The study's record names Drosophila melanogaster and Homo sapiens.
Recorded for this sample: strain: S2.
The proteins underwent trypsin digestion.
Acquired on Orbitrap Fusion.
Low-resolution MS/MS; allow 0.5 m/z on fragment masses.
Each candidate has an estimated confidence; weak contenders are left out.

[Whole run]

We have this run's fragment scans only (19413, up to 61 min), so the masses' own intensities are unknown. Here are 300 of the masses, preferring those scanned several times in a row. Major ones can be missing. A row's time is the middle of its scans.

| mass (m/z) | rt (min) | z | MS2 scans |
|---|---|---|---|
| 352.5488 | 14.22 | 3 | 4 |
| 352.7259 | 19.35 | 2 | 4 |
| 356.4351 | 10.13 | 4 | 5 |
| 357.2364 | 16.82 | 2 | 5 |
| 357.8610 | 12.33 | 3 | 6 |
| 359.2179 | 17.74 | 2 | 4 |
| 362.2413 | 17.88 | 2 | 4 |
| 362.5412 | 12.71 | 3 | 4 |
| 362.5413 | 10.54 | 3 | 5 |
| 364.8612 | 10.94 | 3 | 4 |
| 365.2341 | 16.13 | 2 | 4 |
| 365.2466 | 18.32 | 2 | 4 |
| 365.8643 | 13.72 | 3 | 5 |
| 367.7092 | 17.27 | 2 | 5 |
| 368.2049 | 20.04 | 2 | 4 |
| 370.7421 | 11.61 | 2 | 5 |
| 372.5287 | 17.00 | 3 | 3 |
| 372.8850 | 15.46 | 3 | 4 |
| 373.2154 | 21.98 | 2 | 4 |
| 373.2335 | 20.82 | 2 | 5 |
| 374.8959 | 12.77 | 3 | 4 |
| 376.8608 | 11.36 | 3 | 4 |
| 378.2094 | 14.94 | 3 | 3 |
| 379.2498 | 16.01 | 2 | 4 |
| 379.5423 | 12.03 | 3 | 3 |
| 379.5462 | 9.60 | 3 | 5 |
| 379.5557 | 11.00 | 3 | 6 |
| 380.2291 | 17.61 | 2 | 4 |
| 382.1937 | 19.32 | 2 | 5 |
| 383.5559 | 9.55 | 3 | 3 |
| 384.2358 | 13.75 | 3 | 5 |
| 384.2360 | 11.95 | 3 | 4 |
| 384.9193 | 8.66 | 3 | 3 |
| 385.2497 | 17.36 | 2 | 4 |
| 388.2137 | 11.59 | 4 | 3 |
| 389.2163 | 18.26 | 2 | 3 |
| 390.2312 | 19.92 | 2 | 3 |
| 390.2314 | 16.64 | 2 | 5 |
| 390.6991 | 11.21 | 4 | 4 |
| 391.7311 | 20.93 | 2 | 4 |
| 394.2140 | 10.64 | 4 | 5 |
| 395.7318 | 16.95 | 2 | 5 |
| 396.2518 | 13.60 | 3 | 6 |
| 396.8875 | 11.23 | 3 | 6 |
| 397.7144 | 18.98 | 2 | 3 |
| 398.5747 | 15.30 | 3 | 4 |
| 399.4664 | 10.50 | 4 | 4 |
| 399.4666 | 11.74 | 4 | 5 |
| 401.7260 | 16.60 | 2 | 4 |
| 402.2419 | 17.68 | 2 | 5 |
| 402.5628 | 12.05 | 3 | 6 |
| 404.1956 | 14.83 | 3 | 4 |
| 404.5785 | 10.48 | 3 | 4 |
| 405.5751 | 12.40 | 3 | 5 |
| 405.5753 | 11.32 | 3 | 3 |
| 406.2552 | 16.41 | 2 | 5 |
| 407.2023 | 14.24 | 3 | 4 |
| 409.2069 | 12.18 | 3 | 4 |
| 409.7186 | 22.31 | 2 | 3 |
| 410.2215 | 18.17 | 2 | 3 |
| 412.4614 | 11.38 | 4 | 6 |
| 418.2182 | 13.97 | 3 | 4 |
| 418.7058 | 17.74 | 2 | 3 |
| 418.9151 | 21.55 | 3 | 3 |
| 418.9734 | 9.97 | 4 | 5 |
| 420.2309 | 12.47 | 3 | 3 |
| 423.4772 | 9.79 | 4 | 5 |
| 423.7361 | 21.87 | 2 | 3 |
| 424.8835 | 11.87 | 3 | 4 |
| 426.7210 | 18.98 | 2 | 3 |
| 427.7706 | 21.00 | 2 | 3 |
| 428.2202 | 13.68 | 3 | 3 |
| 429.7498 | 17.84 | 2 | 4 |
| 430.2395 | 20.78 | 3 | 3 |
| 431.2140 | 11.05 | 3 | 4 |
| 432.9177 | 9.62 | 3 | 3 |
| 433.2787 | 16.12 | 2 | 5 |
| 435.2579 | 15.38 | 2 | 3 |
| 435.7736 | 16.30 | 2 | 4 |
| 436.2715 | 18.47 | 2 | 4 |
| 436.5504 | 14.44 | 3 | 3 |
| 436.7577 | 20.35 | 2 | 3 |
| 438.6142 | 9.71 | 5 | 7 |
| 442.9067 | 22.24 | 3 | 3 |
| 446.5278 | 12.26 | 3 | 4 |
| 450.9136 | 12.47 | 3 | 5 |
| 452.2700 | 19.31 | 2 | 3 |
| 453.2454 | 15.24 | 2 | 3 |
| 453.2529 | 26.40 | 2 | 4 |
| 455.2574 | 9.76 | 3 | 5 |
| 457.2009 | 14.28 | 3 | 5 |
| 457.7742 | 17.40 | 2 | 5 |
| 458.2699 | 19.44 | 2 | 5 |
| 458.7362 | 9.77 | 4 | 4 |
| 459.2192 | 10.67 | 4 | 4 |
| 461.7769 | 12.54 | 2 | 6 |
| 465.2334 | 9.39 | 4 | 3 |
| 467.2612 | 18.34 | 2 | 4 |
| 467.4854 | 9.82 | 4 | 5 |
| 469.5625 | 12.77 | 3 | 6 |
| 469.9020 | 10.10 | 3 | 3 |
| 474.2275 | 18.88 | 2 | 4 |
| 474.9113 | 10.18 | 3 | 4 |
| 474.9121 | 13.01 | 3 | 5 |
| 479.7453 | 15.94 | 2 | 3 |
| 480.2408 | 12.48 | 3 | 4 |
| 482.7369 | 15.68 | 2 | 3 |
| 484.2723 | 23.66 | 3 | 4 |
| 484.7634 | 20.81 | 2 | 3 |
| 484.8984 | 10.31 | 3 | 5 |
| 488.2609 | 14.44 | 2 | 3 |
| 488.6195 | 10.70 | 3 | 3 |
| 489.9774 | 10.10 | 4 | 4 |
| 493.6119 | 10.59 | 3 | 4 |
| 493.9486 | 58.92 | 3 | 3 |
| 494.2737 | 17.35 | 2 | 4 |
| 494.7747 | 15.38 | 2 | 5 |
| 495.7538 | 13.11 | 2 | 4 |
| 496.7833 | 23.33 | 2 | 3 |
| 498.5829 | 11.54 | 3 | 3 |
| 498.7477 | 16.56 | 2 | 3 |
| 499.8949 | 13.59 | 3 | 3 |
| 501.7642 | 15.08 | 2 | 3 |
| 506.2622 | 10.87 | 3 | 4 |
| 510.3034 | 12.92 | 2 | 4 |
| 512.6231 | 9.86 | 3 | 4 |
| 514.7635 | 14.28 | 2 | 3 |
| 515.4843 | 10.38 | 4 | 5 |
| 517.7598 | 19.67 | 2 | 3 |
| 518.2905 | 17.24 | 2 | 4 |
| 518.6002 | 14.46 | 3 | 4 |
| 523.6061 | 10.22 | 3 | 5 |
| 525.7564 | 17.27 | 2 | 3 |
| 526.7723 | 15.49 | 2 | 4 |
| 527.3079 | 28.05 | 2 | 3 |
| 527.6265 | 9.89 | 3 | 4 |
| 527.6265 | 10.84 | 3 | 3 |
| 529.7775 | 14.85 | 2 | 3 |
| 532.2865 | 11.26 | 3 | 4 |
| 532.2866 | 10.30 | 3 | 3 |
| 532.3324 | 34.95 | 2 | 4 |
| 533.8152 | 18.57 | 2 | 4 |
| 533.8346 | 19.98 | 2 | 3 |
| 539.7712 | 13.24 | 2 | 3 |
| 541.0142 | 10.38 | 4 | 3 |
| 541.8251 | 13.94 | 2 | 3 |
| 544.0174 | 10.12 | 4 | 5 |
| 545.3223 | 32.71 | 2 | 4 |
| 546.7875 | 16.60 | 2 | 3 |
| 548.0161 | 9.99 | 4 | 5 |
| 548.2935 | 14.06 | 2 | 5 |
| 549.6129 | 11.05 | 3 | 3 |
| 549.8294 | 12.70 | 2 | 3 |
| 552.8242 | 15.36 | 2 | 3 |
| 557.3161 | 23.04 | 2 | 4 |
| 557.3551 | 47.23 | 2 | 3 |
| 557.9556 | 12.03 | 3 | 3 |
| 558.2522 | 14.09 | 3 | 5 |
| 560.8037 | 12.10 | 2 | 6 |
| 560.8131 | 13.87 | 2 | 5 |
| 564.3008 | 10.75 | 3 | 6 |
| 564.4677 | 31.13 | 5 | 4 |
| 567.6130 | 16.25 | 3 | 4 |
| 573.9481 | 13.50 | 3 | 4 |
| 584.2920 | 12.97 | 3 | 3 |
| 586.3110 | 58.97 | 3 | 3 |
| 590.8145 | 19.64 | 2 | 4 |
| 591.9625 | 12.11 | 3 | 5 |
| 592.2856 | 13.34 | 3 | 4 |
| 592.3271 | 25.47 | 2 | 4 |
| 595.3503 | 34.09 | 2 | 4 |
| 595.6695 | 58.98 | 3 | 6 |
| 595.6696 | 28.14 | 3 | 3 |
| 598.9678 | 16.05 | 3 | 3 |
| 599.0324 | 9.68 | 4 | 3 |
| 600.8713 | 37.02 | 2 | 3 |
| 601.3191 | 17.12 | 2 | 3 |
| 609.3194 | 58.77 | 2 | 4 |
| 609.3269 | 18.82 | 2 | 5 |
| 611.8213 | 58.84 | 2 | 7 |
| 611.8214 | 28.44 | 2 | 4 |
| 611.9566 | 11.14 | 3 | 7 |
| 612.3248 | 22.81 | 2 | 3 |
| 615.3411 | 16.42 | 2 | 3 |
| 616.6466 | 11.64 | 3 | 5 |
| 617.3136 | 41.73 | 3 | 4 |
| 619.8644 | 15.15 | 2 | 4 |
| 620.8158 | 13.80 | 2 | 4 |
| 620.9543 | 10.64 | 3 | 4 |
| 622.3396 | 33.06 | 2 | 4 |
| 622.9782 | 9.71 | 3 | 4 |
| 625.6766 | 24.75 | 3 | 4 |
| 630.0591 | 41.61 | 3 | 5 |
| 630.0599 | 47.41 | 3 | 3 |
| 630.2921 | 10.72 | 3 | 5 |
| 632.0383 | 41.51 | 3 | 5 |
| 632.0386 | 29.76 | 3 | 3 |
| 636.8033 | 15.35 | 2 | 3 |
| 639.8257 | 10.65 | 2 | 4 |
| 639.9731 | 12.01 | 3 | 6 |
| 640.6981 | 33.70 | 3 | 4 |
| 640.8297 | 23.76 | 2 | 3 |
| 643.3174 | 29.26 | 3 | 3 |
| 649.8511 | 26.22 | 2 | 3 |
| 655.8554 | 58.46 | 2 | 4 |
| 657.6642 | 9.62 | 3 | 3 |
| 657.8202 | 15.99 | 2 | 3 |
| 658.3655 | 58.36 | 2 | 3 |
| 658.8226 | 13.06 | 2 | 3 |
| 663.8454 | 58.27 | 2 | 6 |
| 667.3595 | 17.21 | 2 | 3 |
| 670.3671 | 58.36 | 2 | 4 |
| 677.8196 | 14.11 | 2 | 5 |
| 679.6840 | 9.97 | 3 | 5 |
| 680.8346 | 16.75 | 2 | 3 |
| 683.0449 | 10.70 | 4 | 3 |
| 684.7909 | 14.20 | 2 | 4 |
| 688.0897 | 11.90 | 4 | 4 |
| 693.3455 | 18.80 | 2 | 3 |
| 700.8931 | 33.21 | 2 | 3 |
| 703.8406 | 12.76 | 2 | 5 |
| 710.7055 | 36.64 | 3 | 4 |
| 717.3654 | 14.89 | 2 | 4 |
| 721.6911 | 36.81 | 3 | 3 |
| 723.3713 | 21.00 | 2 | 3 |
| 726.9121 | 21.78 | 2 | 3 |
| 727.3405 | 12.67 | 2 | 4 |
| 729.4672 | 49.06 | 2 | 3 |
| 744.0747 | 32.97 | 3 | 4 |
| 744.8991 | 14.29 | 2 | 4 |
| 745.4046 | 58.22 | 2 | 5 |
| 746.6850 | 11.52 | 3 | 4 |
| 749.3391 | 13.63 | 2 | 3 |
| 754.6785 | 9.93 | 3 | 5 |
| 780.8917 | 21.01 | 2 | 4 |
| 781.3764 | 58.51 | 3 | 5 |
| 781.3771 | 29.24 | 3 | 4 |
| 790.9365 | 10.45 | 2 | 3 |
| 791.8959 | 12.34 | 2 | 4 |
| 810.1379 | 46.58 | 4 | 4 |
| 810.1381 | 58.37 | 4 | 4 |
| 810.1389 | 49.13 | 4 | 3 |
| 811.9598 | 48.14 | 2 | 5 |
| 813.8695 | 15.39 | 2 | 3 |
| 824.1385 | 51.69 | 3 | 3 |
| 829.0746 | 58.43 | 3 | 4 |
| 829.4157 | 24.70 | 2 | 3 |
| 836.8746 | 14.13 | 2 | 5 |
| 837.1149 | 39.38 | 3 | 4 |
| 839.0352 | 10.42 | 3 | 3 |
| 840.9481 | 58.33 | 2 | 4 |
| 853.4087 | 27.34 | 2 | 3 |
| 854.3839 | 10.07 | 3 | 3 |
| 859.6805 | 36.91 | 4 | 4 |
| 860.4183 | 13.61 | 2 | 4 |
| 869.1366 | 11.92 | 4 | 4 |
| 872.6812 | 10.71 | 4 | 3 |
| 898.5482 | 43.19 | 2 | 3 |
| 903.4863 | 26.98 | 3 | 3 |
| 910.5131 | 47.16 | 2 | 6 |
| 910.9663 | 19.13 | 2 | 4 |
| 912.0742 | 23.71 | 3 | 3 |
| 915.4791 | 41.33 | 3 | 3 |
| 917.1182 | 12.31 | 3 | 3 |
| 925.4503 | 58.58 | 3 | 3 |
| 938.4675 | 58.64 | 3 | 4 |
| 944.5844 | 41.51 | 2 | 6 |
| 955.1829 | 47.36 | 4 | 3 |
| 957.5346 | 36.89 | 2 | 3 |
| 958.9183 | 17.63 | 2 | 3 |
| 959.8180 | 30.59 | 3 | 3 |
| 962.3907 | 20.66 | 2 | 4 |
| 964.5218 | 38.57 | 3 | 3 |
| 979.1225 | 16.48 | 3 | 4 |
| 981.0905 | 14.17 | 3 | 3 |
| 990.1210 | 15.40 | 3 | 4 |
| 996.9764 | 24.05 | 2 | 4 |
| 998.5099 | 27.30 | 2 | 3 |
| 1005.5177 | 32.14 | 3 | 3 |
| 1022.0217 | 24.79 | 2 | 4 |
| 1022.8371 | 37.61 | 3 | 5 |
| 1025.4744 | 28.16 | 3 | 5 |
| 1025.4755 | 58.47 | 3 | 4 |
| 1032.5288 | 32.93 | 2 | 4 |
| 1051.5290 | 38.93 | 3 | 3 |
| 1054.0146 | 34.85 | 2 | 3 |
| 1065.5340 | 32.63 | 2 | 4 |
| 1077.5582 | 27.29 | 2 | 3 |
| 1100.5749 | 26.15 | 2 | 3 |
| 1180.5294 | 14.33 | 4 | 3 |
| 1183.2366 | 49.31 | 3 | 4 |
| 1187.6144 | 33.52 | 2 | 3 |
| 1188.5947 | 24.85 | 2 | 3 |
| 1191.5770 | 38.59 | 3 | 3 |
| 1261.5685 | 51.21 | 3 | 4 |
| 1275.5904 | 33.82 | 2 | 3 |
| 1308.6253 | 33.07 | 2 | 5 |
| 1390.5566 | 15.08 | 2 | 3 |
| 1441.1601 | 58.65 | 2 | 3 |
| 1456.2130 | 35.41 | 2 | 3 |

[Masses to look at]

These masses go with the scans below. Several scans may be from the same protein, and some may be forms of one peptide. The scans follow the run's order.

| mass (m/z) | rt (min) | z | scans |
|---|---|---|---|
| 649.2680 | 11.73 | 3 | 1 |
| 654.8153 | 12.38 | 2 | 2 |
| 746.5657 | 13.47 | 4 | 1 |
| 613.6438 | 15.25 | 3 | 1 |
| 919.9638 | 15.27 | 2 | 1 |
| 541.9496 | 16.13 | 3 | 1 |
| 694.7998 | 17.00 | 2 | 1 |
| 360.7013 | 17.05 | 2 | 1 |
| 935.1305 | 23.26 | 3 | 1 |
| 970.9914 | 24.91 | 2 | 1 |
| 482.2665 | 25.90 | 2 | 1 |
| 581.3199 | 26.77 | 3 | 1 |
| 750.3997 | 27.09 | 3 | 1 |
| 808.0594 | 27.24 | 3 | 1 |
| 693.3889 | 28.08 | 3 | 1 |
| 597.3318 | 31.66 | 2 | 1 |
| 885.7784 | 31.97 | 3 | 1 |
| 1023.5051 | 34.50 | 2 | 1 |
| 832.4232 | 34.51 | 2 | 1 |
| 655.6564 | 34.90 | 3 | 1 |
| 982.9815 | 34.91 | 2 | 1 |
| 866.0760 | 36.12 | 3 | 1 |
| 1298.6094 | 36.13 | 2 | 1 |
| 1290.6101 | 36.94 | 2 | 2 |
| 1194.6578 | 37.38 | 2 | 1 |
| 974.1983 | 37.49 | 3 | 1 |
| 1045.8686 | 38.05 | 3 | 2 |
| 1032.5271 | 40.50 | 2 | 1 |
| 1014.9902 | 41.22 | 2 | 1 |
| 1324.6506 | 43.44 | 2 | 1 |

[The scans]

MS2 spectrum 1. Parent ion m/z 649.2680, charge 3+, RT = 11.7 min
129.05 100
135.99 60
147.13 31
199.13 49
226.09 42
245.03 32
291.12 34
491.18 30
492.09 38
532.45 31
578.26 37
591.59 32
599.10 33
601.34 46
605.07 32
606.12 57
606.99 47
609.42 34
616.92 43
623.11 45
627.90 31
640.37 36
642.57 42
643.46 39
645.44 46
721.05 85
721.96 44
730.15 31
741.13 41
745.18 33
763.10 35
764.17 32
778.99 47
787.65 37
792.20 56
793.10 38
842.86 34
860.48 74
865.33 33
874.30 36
Rank 1: EENHISAEDEADDEASGK (confident, 99%)
Annotated peaks:
- y1, 147.13
- y3, 291.12
- y5, 491.18
- y6, 606.12
- b5, 623.11
- y7, 721.05
- y7 iso1, 721.96
- y15++, 787.65
- y8, 792.20

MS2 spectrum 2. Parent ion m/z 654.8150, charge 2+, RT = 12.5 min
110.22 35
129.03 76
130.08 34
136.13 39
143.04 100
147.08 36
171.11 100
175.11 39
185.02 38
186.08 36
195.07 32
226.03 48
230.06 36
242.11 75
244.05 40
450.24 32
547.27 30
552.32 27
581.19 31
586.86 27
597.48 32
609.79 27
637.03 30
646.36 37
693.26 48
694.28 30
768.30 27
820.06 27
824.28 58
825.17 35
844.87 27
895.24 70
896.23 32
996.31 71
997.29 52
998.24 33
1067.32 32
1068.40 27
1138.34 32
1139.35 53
Rank 1: AVAATAMNETSSR (confident, 99%)
Annotated peaks:
- a2, 143.04
- b2, 171.11
- y1, 175.11
- b3, 242.11
- y4, 450.24
- y6, 693.26
- y7, 824.28
- y7 iso1, 825.17
- y8, 895.24
- y8 iso1, 896.23
- y9, 996.31
- y9 iso1, 997.29
- y10, 1067.32
- y10 iso1, 1068.40
- y11, 1138.34

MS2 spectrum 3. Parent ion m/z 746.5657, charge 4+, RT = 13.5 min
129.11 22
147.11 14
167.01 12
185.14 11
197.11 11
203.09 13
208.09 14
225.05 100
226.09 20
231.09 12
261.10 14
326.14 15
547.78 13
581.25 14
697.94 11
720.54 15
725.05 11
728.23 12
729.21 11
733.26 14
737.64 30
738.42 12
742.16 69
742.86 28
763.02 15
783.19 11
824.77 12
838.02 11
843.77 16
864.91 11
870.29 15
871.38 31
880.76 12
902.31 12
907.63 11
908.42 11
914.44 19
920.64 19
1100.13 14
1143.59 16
Rank 1: SHTEGGESGGDEVHEMLHSHSEEYTNK (confident, 99%)
Annotated peaks:
- y1-H2O, 129.11
- y1, 147.11
- a2, 197.11
- b2, 225.05
- y2, 261.10
- b3, 326.14
- y9++, 547.78
- y14+++, 581.25
- parent-H2O++++, 742.16
- y6, 783.19
- y22+++, 824.77
- y23+++, 843.77
- y7, 870.29
- y14++, 871.38
- y25+++ or y15++, 920.64
- y19++, 1100.13
- y20++, 1143.59

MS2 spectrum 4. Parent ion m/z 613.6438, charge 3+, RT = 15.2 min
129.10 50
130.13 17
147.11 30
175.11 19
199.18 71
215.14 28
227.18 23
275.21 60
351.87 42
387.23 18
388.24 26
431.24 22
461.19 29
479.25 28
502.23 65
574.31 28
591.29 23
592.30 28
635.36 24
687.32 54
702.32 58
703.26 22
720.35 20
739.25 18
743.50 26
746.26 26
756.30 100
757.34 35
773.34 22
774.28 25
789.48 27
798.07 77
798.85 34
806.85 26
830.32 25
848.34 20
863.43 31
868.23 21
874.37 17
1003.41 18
Rank 1: LLQSQHEEQMLAQQR (confident, 99%)
Annotated peaks:
- y1, 175.11
- a2, 199.18
- b2, 227.18
- y3, 431.24
- y4, 502.23
- y10++, 635.36
- y6, 746.26
- y13++, 806.85
- y14++, 863.43
- y7, 874.37
- y8, 1003.41

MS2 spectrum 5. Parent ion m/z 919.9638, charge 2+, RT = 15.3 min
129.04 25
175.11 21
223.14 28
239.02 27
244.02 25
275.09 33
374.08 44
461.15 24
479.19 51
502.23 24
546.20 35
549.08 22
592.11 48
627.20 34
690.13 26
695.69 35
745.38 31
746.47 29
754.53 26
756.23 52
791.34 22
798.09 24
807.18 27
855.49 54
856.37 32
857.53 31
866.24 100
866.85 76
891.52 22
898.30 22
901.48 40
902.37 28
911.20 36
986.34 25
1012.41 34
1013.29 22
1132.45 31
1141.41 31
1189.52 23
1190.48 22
The same neutral mass as scan 4, at another charge and at about the same time. Recurring here: that scan's y1, y4 and y13++.
Rank 1: LLQSQHEEQMLAQQR (probable, 90%)
Annotated peaks:
- y1, 175.11
- y4, 502.23
- y13-H2O++, 798.09
- y13++, 807.18
- parent-H2O++, 911.20
- y8-NH3, 986.34
- y9, 1132.45

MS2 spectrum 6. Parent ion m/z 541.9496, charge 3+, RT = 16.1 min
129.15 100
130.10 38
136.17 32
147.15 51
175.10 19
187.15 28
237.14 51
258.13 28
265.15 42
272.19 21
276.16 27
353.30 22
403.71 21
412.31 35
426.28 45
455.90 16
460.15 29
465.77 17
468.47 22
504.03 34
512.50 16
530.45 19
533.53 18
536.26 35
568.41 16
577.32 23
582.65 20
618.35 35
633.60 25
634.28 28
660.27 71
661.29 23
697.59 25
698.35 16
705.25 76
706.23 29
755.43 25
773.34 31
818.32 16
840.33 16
Rank 1: NDKLENHLAEAIEK (confident, 99%)
Annotated peaks:
- y1, 147.15
- y2-H2O, 258.13
- y2, 276.16
- b7++, 426.28
- y8++, 455.90
- y4, 460.15
- y12+++, 465.77
- y13+++, 504.03
- parent-H2O+++, 536.26
- y10-H2O++, 568.41
- y10++, 577.32
- b10++, 582.65
- b11++, 618.35
- y11++, 634.28
- y6, 660.27
- y6 iso1, 661.29
- y13++, 755.43
- y7, 773.34

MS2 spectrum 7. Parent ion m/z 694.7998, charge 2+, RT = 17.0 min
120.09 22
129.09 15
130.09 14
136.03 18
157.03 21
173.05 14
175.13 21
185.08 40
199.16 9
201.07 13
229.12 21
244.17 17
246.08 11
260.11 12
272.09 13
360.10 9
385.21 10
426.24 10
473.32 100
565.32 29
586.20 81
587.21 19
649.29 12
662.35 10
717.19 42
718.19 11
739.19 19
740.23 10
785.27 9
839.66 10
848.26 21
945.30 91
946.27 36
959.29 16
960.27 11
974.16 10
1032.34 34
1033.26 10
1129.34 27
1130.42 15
Rank 1: DGSPSPMMPNEAR (confident, 99%)
Annotated peaks:
- y1-H2O, 157.03
- b2, 173.05
- y1, 175.13
- y2-NH3, 229.12
- y2, 246.08
- b3, 260.11
- y8++, 473.32
- y10++, 565.32
- y5, 586.20
- y5 iso1, 587.21
- y6, 717.19
- y6 iso1, 718.19
- b8-H2O, 785.27
- y7, 848.26
- y8, 945.30
- y8 iso1, 946.27
- y9, 1032.34
- y9 iso1, 1033.26
- y10, 1129.34
- y10 iso1, 1130.42

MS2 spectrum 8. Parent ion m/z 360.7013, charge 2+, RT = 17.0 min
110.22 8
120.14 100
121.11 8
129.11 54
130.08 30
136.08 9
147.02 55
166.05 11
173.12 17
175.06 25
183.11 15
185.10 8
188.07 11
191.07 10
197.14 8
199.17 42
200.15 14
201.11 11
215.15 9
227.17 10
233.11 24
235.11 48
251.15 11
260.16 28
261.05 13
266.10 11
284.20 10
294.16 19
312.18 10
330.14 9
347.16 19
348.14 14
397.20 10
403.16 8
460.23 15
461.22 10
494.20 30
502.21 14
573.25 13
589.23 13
Rank 1: none found

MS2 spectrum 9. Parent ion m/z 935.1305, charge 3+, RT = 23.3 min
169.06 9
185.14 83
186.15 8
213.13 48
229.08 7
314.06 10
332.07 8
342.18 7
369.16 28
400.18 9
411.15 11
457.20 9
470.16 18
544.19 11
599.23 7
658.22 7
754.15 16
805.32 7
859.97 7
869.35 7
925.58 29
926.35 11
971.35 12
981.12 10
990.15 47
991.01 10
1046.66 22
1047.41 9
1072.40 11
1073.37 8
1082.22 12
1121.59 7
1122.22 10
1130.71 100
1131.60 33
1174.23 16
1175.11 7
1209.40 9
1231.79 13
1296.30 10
Rank 1: IVEDSPAIELQAEAQHTSGEVETPPR (confident, 99%)
Annotated peaks:
- a2, 185.14
- b2, 213.13
- b4++, 229.08
- a3, 314.06
- b3, 342.18
- y3, 369.16
- b4, 457.20
- y4, 470.16
- b5, 544.19
- y5, 599.23
- y21+++, 754.15
- y15++, 805.32
- y16-H2O++, 859.97
- y16++, 869.35
- y17++, 925.58
- y9, 971.35
- y18-H2O++, 981.12
- y18++, 990.15
- y19++, 1046.66
- y10, 1072.40
- y10 iso1, 1073.37
- y20++, 1082.22
- y21-H2O++, 1121.59
- y21++, 1130.71
- y22++, 1174.23
- y23++, 1231.79
- y24++, 1296.30

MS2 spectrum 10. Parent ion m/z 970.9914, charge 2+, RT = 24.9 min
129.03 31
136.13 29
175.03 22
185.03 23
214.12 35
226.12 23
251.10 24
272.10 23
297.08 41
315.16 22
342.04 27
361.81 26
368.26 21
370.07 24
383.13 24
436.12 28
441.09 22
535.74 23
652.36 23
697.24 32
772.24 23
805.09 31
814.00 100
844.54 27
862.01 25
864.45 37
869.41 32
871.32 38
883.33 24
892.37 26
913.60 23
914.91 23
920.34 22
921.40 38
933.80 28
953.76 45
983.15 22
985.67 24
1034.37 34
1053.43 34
Rank 1: AAATPLMNSNVVEDINGPK (possible, 60%); another sequence or form (possible, 40%)
Annotated peaks:
- y1-H2O, 129.03
- b3, 214.12
- y2-H2O, 226.12
- b4-H2O, 297.08
- b4, 315.16
- y7, 772.24
- y15++, 814.00
- y16++, 864.45
- y8, 871.32

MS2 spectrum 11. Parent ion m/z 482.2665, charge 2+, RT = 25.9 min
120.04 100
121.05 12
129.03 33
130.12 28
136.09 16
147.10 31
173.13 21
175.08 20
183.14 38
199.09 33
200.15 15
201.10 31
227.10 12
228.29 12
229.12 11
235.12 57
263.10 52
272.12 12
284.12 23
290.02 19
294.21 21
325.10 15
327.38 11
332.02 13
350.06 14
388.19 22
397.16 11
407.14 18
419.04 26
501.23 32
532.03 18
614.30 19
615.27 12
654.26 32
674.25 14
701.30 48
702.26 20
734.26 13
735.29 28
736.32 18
Rank 1: DFSLLVNR (confident, 99%)
Annotated peaks:
- imm. F, 120.04
- y1, 175.08
- a2, 235.12
- b2, 263.10
- y2-NH3, 272.12
- b3-H2O, 332.02
- b3, 350.06
- y3, 388.19
- y4, 501.23
- y5, 614.30
- y6, 701.30
- y6 iso1, 702.26

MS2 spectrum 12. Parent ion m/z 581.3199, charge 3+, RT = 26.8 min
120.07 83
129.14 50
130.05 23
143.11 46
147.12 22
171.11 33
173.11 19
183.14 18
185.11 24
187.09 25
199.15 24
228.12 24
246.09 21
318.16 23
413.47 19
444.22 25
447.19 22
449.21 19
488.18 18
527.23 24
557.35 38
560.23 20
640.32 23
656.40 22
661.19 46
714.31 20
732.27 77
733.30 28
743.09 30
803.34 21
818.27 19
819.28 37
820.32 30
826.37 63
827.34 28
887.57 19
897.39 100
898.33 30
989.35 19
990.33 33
Rank 1: LRQELADALATLEGNK (confident, 99%)
Annotated peaks:
- y1-H2O, 129.14
- y1, 147.12
- y3, 318.16
- y4, 447.19
- b8++, 449.21
- b4, 527.23
- y5, 560.23
- b5, 640.32
- y6, 661.19
- y7-H2O, 714.31
- y7, 732.27
- y7 iso1, 733.30
- b7, 826.37
- b7 iso1, 827.34
- b8, 897.39
- b8 iso1, 898.33

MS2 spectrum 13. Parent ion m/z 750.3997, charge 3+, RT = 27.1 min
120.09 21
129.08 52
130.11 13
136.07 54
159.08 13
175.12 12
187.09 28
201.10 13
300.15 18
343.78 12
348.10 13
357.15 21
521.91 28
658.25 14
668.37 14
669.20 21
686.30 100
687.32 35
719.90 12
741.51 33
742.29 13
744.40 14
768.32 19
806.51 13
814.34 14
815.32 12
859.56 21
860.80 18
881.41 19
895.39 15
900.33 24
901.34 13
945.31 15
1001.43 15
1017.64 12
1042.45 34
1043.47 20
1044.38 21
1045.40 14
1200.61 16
Rank 1: MDTLAHVLYYPMKPLVTTR (confident, 99%)
Annotated peaks:
- imm. Y, 136.07
- y1, 175.12
- y6++, 343.78
- b3, 348.10
- y6-H2O or y17+++, 668.37
- b6, 669.20
- y6, 686.30
- y6 iso1, 687.32
- y12++, 741.51
- parent-H2O+++, 744.40
- b7, 768.32
- y7, 814.34
- y14++, 859.56
- b8, 881.41
- y15++, 895.39
- y8, 945.31
- y9, 1042.45
- y9 iso1, 1043.47
- b9, 1044.38
- b9 iso1, 1045.40

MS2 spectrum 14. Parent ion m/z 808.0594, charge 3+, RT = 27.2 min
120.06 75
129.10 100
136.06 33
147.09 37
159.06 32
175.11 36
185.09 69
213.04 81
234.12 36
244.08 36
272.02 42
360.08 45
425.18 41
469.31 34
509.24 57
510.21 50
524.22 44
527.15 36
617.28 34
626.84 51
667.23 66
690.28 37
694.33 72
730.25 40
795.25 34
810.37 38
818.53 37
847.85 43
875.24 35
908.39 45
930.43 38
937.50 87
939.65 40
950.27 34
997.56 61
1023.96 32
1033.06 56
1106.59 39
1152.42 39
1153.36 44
Rank 1: ETENAELKNQIDELQYDLEK (probable, 90%)
Annotated peaks:
- y1-H2O, 129.10
- imm. Y, 136.06
- y1, 147.09
- b3, 360.08
- y15+++ or b11-H2O++, 626.84
- y5, 667.23
- y6, 795.25
- y13++, 818.53
- y14++, 875.24
- y7, 908.39
- y15++, 939.65
- y9, 1152.42

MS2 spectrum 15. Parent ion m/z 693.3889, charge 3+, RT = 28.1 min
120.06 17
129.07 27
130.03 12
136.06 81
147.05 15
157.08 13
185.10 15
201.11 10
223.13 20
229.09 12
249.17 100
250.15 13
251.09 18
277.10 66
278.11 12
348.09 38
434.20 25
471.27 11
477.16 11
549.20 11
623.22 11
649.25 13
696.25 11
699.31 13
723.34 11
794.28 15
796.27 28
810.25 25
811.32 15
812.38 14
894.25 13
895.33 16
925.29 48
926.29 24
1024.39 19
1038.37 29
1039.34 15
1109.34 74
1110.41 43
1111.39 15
Rank 1: YKDLGIDFSNLLVEPVKK (probable, 90%)
Annotated peaks:
- imm. F, 120.06
- imm. Y, 136.06
- y1, 147.05
- y4, 471.27
- a5, 549.20
- y6, 699.31
- y7-H2O, 794.28
- y16++, 894.25
- y8, 925.29
- y8 iso1, 926.29

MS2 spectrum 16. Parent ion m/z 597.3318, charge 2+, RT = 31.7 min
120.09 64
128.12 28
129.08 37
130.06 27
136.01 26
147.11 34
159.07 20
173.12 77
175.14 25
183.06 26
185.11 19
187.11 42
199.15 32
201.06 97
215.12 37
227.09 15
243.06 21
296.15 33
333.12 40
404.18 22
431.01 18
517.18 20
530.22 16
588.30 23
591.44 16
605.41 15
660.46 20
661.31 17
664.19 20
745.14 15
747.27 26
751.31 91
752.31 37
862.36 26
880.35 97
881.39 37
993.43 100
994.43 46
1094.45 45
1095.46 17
Rank 1: VTLESFLAWK (confident, 99%)
Annotated peaks:
- imm. F, 120.09
- y1-H2O, 129.08
- y1, 147.11
- imm. W, 159.07
- a2, 173.12
- b2-H2O, 183.06
- b2, 201.06
- b3-H2O, 296.15
- y2, 333.12
- y3, 404.18
- y4, 517.18
- b5, 530.22
- parent-H2O++, 588.30
- y5, 664.19
- y6, 751.31
- y6 iso1, 752.31
- y7-H2O, 862.36
- y7, 880.35
- y7 iso1, 881.39
- y8, 993.43
- y8 iso1, 994.43
- y9, 1094.45
- y9 iso1, 1095.46

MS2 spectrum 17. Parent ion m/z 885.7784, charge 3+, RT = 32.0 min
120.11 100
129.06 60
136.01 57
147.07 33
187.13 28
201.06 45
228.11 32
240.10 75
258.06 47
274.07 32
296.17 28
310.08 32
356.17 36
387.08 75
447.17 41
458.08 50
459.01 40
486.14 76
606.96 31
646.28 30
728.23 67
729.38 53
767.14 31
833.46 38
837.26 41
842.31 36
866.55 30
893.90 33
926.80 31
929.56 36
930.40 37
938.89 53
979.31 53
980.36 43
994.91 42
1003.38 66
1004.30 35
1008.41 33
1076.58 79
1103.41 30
Rank 1: EQFVYLGEQLNNQLGYLAQHYK (probable, 90%)
Annotated peaks:
- imm. F, 120.11
- y1-H2O, 129.06
- imm. Y, 136.01
- y1, 147.07
- b2, 258.06
- y2, 310.08
- y3, 447.17
- y15+++, 606.96
- y5, 646.28
- b7, 837.26
- y16++, 938.89
- y8, 979.31
- y17++, 994.91
- y18++, 1076.58

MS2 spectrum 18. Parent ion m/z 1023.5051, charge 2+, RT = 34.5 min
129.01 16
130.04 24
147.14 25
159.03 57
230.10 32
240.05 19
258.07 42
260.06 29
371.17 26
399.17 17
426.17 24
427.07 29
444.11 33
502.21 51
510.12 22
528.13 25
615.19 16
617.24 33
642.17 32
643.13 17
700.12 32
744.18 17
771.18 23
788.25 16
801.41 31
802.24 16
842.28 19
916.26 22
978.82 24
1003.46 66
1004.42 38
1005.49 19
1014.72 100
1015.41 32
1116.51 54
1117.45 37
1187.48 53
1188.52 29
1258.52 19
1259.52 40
Rank 1: QEWTDGAAALSDALDLEIK (confident, 99%)
Annotated peaks:
- y1-H2O, 129.01
- y1-NH3, 130.04
- y1, 147.14
- imm. W, 159.03
- a2, 230.10
- b2-H2O, 240.05
- b2, 258.07
- y2, 260.06
- y3-H2O, 371.17
- b3-H2O, 426.17
- b3-NH3, 427.07
- b3, 444.11
- y4, 502.21
- b4-NH3, 528.13
- y5, 617.24
- b5-H2O, 642.17
- b6-NH3, 700.12
- b7-NH3, 771.18
- b7, 788.25
- y7, 801.41
- y7 iso1, 802.24
- b8-NH3, 842.28
- y8, 916.26
- y9, 1003.46
- y9 iso1, 1004.42
- parent-H2O++, 1014.72
- y10, 1116.51
- y10 iso1, 1117.45
- y11, 1187.48
- y11 iso1, 1188.52
- y12, 1258.52

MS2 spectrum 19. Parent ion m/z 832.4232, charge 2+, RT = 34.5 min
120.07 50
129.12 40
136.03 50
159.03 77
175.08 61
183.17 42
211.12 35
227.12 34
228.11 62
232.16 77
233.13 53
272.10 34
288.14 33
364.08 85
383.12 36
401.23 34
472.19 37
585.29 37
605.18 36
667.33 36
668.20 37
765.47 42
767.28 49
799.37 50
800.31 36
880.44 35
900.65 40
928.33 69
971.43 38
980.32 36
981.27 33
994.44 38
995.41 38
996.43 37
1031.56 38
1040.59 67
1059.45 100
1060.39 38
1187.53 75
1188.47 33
Rank 1: SEM[Oxidation]IQMEDVLALIR (confident, 99%)
Annotated peaks:
- y1, 175.08
- y2, 288.14
- b3, 364.08
- y3, 401.23
- y4, 472.19
- y5, 585.29
- b5, 605.18
- y7, 799.37
- y8, 928.33
- b8, 980.32
- y9, 1059.45
- y9 iso1, 1060.39
- y10, 1187.53
- y10 iso1, 1188.47

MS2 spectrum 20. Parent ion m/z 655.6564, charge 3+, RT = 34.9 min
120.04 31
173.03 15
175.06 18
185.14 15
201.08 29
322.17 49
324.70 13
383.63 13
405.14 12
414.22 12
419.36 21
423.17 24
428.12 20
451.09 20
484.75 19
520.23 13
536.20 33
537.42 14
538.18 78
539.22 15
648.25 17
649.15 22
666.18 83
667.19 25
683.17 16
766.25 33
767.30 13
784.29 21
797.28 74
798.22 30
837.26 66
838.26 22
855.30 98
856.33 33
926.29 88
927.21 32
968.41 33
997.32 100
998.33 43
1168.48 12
Rank 1: AVHDIFTAIAEMQSEFR (confident, 99%)
Annotated peaks:
- imm. F, 120.04
- y1, 175.06
- y2, 322.17
- b4-H2O, 405.14
- b8-H2O++, 419.36
- b4, 423.17
- b8++, 428.12
- y3, 451.09
- b9++, 484.75
- b10++, 520.23
- b5, 536.20
- y4, 538.18
- y4 iso1, 539.22
- y5-H2O, 648.25
- y5-NH3, 649.15
- y5, 666.18
- y5 iso1, 667.19
- b6, 683.17
- b7-H2O, 766.25
- b7-H2O iso1, 767.30
- b7, 784.29
- y6, 797.28
- y6 iso1, 798.22
- b8, 855.30
- b8 iso1, 856.33
- y7, 926.29
- y7 iso1, 927.21
- b9, 968.41
- y8, 997.32
- y8 iso1, 998.33
- b11, 1168.48

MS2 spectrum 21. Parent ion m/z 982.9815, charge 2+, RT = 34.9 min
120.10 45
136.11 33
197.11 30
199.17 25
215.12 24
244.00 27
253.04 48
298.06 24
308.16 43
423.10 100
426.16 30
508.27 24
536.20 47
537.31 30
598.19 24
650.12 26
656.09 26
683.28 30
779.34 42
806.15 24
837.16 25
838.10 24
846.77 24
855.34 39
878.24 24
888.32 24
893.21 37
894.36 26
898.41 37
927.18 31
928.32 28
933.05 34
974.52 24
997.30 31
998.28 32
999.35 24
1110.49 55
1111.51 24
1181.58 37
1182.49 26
Same neutral mass as scan 20, at another charge and at about the same time. Shared peaks include scan 20's b4, b5, b6, b8 and y8.
Rank 1: AVHDIFTAIAEMQSEFR (confident, 99%)
Annotated peaks:
- imm. F, 120.10
- b3, 308.16
- b4, 423.10
- a5, 508.27
- b5, 536.20
- b6, 683.28
- b8, 855.34
- y15++, 898.41
- y8, 997.30
- y9, 1110.49
- y9 iso1, 1111.51
- y10, 1181.58
- y10 iso1, 1182.49

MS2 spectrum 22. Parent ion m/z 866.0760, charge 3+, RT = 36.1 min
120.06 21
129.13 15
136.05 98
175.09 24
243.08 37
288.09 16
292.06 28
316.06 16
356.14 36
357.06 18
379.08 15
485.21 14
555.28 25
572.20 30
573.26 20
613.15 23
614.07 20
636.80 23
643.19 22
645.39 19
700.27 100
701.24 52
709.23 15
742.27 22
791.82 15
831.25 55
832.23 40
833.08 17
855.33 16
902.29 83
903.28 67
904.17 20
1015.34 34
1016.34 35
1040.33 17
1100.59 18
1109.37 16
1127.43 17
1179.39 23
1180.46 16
Rank 1: NQIQEEINASYQYLAMGAYFSR (confident, 99%)
Annotated peaks:
- imm. F, 120.06
- imm. Y, 136.05
- y1, 175.09
- b2, 243.08
- b3, 356.14
- b8++, 485.21
- y4, 572.20
- b5, 613.15
- b11-H2O++, 636.80
- y5, 643.19
- y6, 700.27
- y6 iso1, 701.24
- b6, 742.27
- b13++, 791.82
- y7, 831.25
- b7, 855.33
- y8, 902.29
- y9, 1015.34
- b9, 1040.33
- b10-H2O, 1109.37
- b10, 1127.43

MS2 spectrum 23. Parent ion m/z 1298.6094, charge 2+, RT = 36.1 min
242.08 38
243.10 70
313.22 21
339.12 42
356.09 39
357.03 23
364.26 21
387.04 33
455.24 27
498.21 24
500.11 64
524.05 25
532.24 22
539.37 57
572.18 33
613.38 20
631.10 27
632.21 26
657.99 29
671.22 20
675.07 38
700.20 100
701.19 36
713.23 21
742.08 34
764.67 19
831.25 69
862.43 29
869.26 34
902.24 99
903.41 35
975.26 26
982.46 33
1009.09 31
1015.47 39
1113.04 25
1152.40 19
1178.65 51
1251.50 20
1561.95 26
Same neutral mass as scan 22, in a different charge state and at about the same time. Recurring here: that scan's b3, b5, b6, y4, y6, y7, y8 and y9.
Rank 1: NQIQEEINASYQYLAMGAYFSR (probable, 90%)
Annotated peaks:
- b2, 243.10
- b3-NH3, 339.12
- b3, 356.09
- y4, 572.18
- b5, 613.38
- y6, 700.20
- y6 iso1, 701.19
- b6, 742.08
- y7, 831.25
- y15-H2O++, 862.43
- y8, 902.24
- y8 iso1, 903.41
- y9, 1015.47
- y10, 1178.65

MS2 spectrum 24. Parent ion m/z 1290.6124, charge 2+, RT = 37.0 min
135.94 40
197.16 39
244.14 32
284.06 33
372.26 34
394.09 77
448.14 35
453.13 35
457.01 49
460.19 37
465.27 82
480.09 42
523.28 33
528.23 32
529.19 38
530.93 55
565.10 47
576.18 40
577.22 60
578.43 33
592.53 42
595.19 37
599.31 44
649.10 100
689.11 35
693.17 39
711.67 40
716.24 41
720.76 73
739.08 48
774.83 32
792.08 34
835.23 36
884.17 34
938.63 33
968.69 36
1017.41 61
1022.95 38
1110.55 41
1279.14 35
Rank 1: TDYTEELFSISNYPLSAAIAC[Carbamidomethyl]SK (probable, 90%)
Annotated peaks:
- imm. Y, 135.94
- y3, 394.09
- y4, 465.27
- y6, 649.10
- b6, 739.08
- y10, 1017.41

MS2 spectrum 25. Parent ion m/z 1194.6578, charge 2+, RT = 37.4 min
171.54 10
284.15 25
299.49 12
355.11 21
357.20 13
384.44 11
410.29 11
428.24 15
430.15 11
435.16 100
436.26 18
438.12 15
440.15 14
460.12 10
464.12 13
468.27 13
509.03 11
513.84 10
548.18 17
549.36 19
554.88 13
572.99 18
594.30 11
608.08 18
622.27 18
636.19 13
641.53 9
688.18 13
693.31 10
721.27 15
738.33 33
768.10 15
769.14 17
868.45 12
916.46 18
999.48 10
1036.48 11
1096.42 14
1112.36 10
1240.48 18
Rank 1: GLLALGNVINALGSGQAAGYIPYR (probable, 90%)
Annotated peaks:
- b3, 284.15
- b4, 355.11
- y3, 435.16
- y3 iso1, 436.26
- a5, 440.15
- b5, 468.27
- y4, 548.18
- b7-NH3, 622.27
- y5-H2O, 693.31
- b8-NH3, 721.27
- b8, 738.33
- b11, 1036.48

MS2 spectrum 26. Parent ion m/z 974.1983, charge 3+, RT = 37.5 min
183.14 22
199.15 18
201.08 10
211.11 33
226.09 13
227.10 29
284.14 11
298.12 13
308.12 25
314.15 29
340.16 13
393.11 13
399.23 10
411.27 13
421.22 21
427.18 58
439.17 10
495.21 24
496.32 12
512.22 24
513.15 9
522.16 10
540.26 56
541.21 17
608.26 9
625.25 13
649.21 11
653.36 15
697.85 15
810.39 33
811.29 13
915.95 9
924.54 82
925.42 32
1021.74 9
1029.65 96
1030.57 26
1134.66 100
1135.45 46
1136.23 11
Rank 1: LLAELLPLPLPMPQPLC[Carbamidomethyl]DQLQQQHK (confident, 99%)
Annotated peaks:
- a2, 199.15
- b2, 227.10
- y2, 284.14
- b3, 298.12
- a4, 399.23
- b4, 427.18
- y4-H2O or b5-H2O, 522.16
- y4 or b5, 540.26
- y10++, 649.21
- b6, 653.36
- y11++, 697.85
- y13++, 810.39
- y15++, 924.54
- y17++, 1029.65
- y19++, 1134.66

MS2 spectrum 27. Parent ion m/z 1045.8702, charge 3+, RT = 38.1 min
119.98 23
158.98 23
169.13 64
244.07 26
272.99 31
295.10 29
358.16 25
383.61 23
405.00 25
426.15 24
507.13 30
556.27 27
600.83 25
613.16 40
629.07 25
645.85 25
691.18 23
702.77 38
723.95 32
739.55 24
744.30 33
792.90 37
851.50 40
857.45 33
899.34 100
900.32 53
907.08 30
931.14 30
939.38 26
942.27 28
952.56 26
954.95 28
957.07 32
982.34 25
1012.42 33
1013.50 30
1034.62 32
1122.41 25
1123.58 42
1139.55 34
Rank 1: DLVPHGDETSASYDEPVVIVIGAFAHGVLK (probable, 90%)
Annotated peaks:
- imm. F, 119.98
- y11++, 556.27
- y12++, 613.16
- b14++, 744.30
- b16++, 857.45
- y9, 899.34
- y9 iso1, 900.32
- b17++, 907.08
- y18-H2O++, 954.95
- y10, 1012.42
- b11, 1122.41

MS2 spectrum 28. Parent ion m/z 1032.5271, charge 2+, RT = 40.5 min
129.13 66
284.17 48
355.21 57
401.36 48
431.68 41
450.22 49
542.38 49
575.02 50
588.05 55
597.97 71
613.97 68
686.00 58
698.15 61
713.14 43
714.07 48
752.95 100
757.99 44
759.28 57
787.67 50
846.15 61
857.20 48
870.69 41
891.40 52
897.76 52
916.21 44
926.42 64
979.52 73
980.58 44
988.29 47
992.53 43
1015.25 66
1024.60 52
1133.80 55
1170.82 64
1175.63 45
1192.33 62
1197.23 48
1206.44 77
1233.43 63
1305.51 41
Rank 1: QSPPTPRSTPVGTPSPTSNR (possible, 60%); another sequence or form (possible, 40%)
Annotated peaks:
- y9 or y18-H2O++, 916.21
- y10, 1015.25

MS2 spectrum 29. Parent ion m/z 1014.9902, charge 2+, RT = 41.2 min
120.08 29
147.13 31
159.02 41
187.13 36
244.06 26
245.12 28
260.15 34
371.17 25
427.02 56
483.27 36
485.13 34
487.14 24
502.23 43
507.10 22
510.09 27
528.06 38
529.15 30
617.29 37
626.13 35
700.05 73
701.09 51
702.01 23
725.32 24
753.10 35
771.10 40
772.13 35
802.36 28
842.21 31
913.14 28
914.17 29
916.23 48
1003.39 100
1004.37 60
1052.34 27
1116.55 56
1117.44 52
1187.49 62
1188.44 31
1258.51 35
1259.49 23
Compared with scan 18, the neutral mass is about 17.03 Da lighter. The peaks in common include that scan's y2, y4, y5, y8, y9, y10, y11 and y12. Moved by the same mass: that scan's b3 to 427.02, b7 to 771.10.
Rank 1: [Gln->pyro-Glu]-QEWTDGAAALSDALDLEIK (confident, 99%)
Annotated peaks:
- y1, 147.13
- imm. W, 159.02
- y2, 260.15
- y3-H2O, 371.17
- b3, 427.02
- y4, 502.23
- b4-H2O, 510.09
- b4, 528.06
- y5, 617.29
- b5-NH3, 626.13
- b6, 700.05
- b7-H2O, 753.10
- b7, 771.10
- y16++, 802.36
- b8, 842.21
- b9, 913.14
- y8, 916.23
- y9, 1003.39
- y9 iso1, 1004.37
- y10, 1116.55
- y11, 1187.49
- y11 iso1, 1188.44
- y12, 1258.51
- y12 iso1, 1259.49

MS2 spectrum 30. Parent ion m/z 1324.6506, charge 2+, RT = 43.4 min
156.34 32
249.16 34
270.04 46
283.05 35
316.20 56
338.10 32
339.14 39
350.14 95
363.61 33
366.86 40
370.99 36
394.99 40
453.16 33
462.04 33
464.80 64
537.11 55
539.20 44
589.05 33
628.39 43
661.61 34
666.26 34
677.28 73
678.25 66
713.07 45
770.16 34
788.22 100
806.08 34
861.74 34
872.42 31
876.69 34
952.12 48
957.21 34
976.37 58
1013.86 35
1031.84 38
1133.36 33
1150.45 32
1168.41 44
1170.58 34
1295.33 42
Rank 1: YWLDPLPIELIEDMNEPIYER (probable, 90%)
Annotated peaks:
- b2, 350.14
- y5, 677.28
- b6, 788.22
- y6, 806.08
- y10, 1295.33

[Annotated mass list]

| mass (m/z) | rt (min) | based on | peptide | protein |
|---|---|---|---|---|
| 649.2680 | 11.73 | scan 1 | EENHISAEDEADDEASGK | Bre1 |
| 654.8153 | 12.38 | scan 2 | AVAATAMNETSSR | Klp3A |
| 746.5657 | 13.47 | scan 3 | SHTEGGESGGDEVHEMLHSHSEEYTNK | Klp3A |
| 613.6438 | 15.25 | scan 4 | LLQSQHEEQMLAQQR | Klp3A |
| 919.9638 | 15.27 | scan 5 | LLQSQHEEQMLAQQR | Klp3A |
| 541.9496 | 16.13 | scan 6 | NDKLENHLAEAIEK | Bre1 |
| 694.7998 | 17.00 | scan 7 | DGSPSPMMPNEAR | Polr2B |
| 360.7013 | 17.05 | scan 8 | no label | - |
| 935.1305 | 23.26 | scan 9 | IVEDSPAIELQAEAQHTSGEVETPPR | Polr2B |
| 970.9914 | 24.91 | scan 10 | AAATPLMNSNVVEDINGPK (uncertain) | Klp3A, if the peptide is right |
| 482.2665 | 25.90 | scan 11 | DFSLLVNR | Klp3A |
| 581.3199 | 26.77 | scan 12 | LRQELADALATLEGNK | Bre1 |
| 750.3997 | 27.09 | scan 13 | MDTLAHVLYYPMKPLVTTR | Polr2B |
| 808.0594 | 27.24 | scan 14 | ETENAELKNQIDELQYDLEK | Bre1 |
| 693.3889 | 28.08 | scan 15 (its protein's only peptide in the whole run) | YKDLGIDFSNLLVEPVKK | FI03269p (B7FNI7) (rests on one peptide) |
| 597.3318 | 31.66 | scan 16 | VTLESFLAWK | CG8635 |
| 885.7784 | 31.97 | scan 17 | EQFVYLGEQLNNQLGYLAQHYK | vir |
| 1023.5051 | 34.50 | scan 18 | QEWTDGAAALSDALDLEIK | Fer1HCH |
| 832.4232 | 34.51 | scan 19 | SEM[Oxidation]IQMEDVLALIR | Bre1 |
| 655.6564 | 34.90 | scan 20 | AVHDIFTAIAEMQSEFR | Klp3A |
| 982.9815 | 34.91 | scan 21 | AVHDIFTAIAEMQSEFR | Klp3A |
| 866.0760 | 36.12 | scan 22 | NQIQEEINASYQYLAMGAYFSR | Fer1HCH |
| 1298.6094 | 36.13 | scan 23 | NQIQEEINASYQYLAMGAYFSR | Fer1HCH |
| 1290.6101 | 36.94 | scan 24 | TDYTEELFSISNYPLSAAIAC[Carbamidomethyl]SK | CG3527 |
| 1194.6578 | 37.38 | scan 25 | GLLALGNVINALGSGQAAGYIPYR | Klp3A |
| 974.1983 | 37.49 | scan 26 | LLAELLPLPLPMPQPLC[Carbamidomethyl]DQLQQQHK | vir |
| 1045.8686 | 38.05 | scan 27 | DLVPHGDETSASYDEPVVIVIGAFAHGVLK | CG3527 |
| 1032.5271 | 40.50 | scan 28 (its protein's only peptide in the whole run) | QSPPTPRSTPVGTPSPTSNR (uncertain) | bbg, if the peptide is right (rests on one peptide) |
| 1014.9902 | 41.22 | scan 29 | [Gln->pyro-Glu]-QEWTDGAAALSDALDLEIK | Fer1HCH |
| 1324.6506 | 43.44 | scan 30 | YWLDPLPIELIEDMNEPIYER | vir |

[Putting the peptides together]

- Scans 1, 6, 12, 14 and 19: 5 peptides of E3 ubiquitin-protein ligase Bre1 (Bre1, Q9VRP9). These scans cover residues 266-285, 290-303, 452-465, 527-542 and 591-608 of its 1044 residues.
- Scans 2, 3, 4, 5, 11, 20, 21 and 25: 6 peptides of EG:BACR25B3.9 protein (Klp3A, Q9XZ29). These scans cover residues 116-132, 198-210, 265-288, 479-486, 513-539 and 918-932 of its 1212 residues. Scan 10 may belong here too.
- Scans 7, 9 and 13: 3 peptides of DNA-directed RNA polymerase II subunit RPB2 (Polr2B, P08266). These scans cover residues 59-84, 103-115 and 746-764 of its 1176 residues.
- Scans 17, 26 and 30: 3 peptides of Protein virilizer (vir, Q9W1R5). These scans cover residues 451-472, 1214-1238 and 1631-1651 of its 1854 residues.
- Scans 18, 22, 23 and 29: 2 peptides of Ferritin heavy chain (Fer1HCH, Q7KRU8). These scans cover residues 47-68 and 120-138 of its 205 residues.
- Scans 24 and 27: 2 peptides of Ribosomal RNA small subunit methyltransferase NEP1 (CG3527, Q9W4J5). These scans cover residues 188-240 of its 252 residues.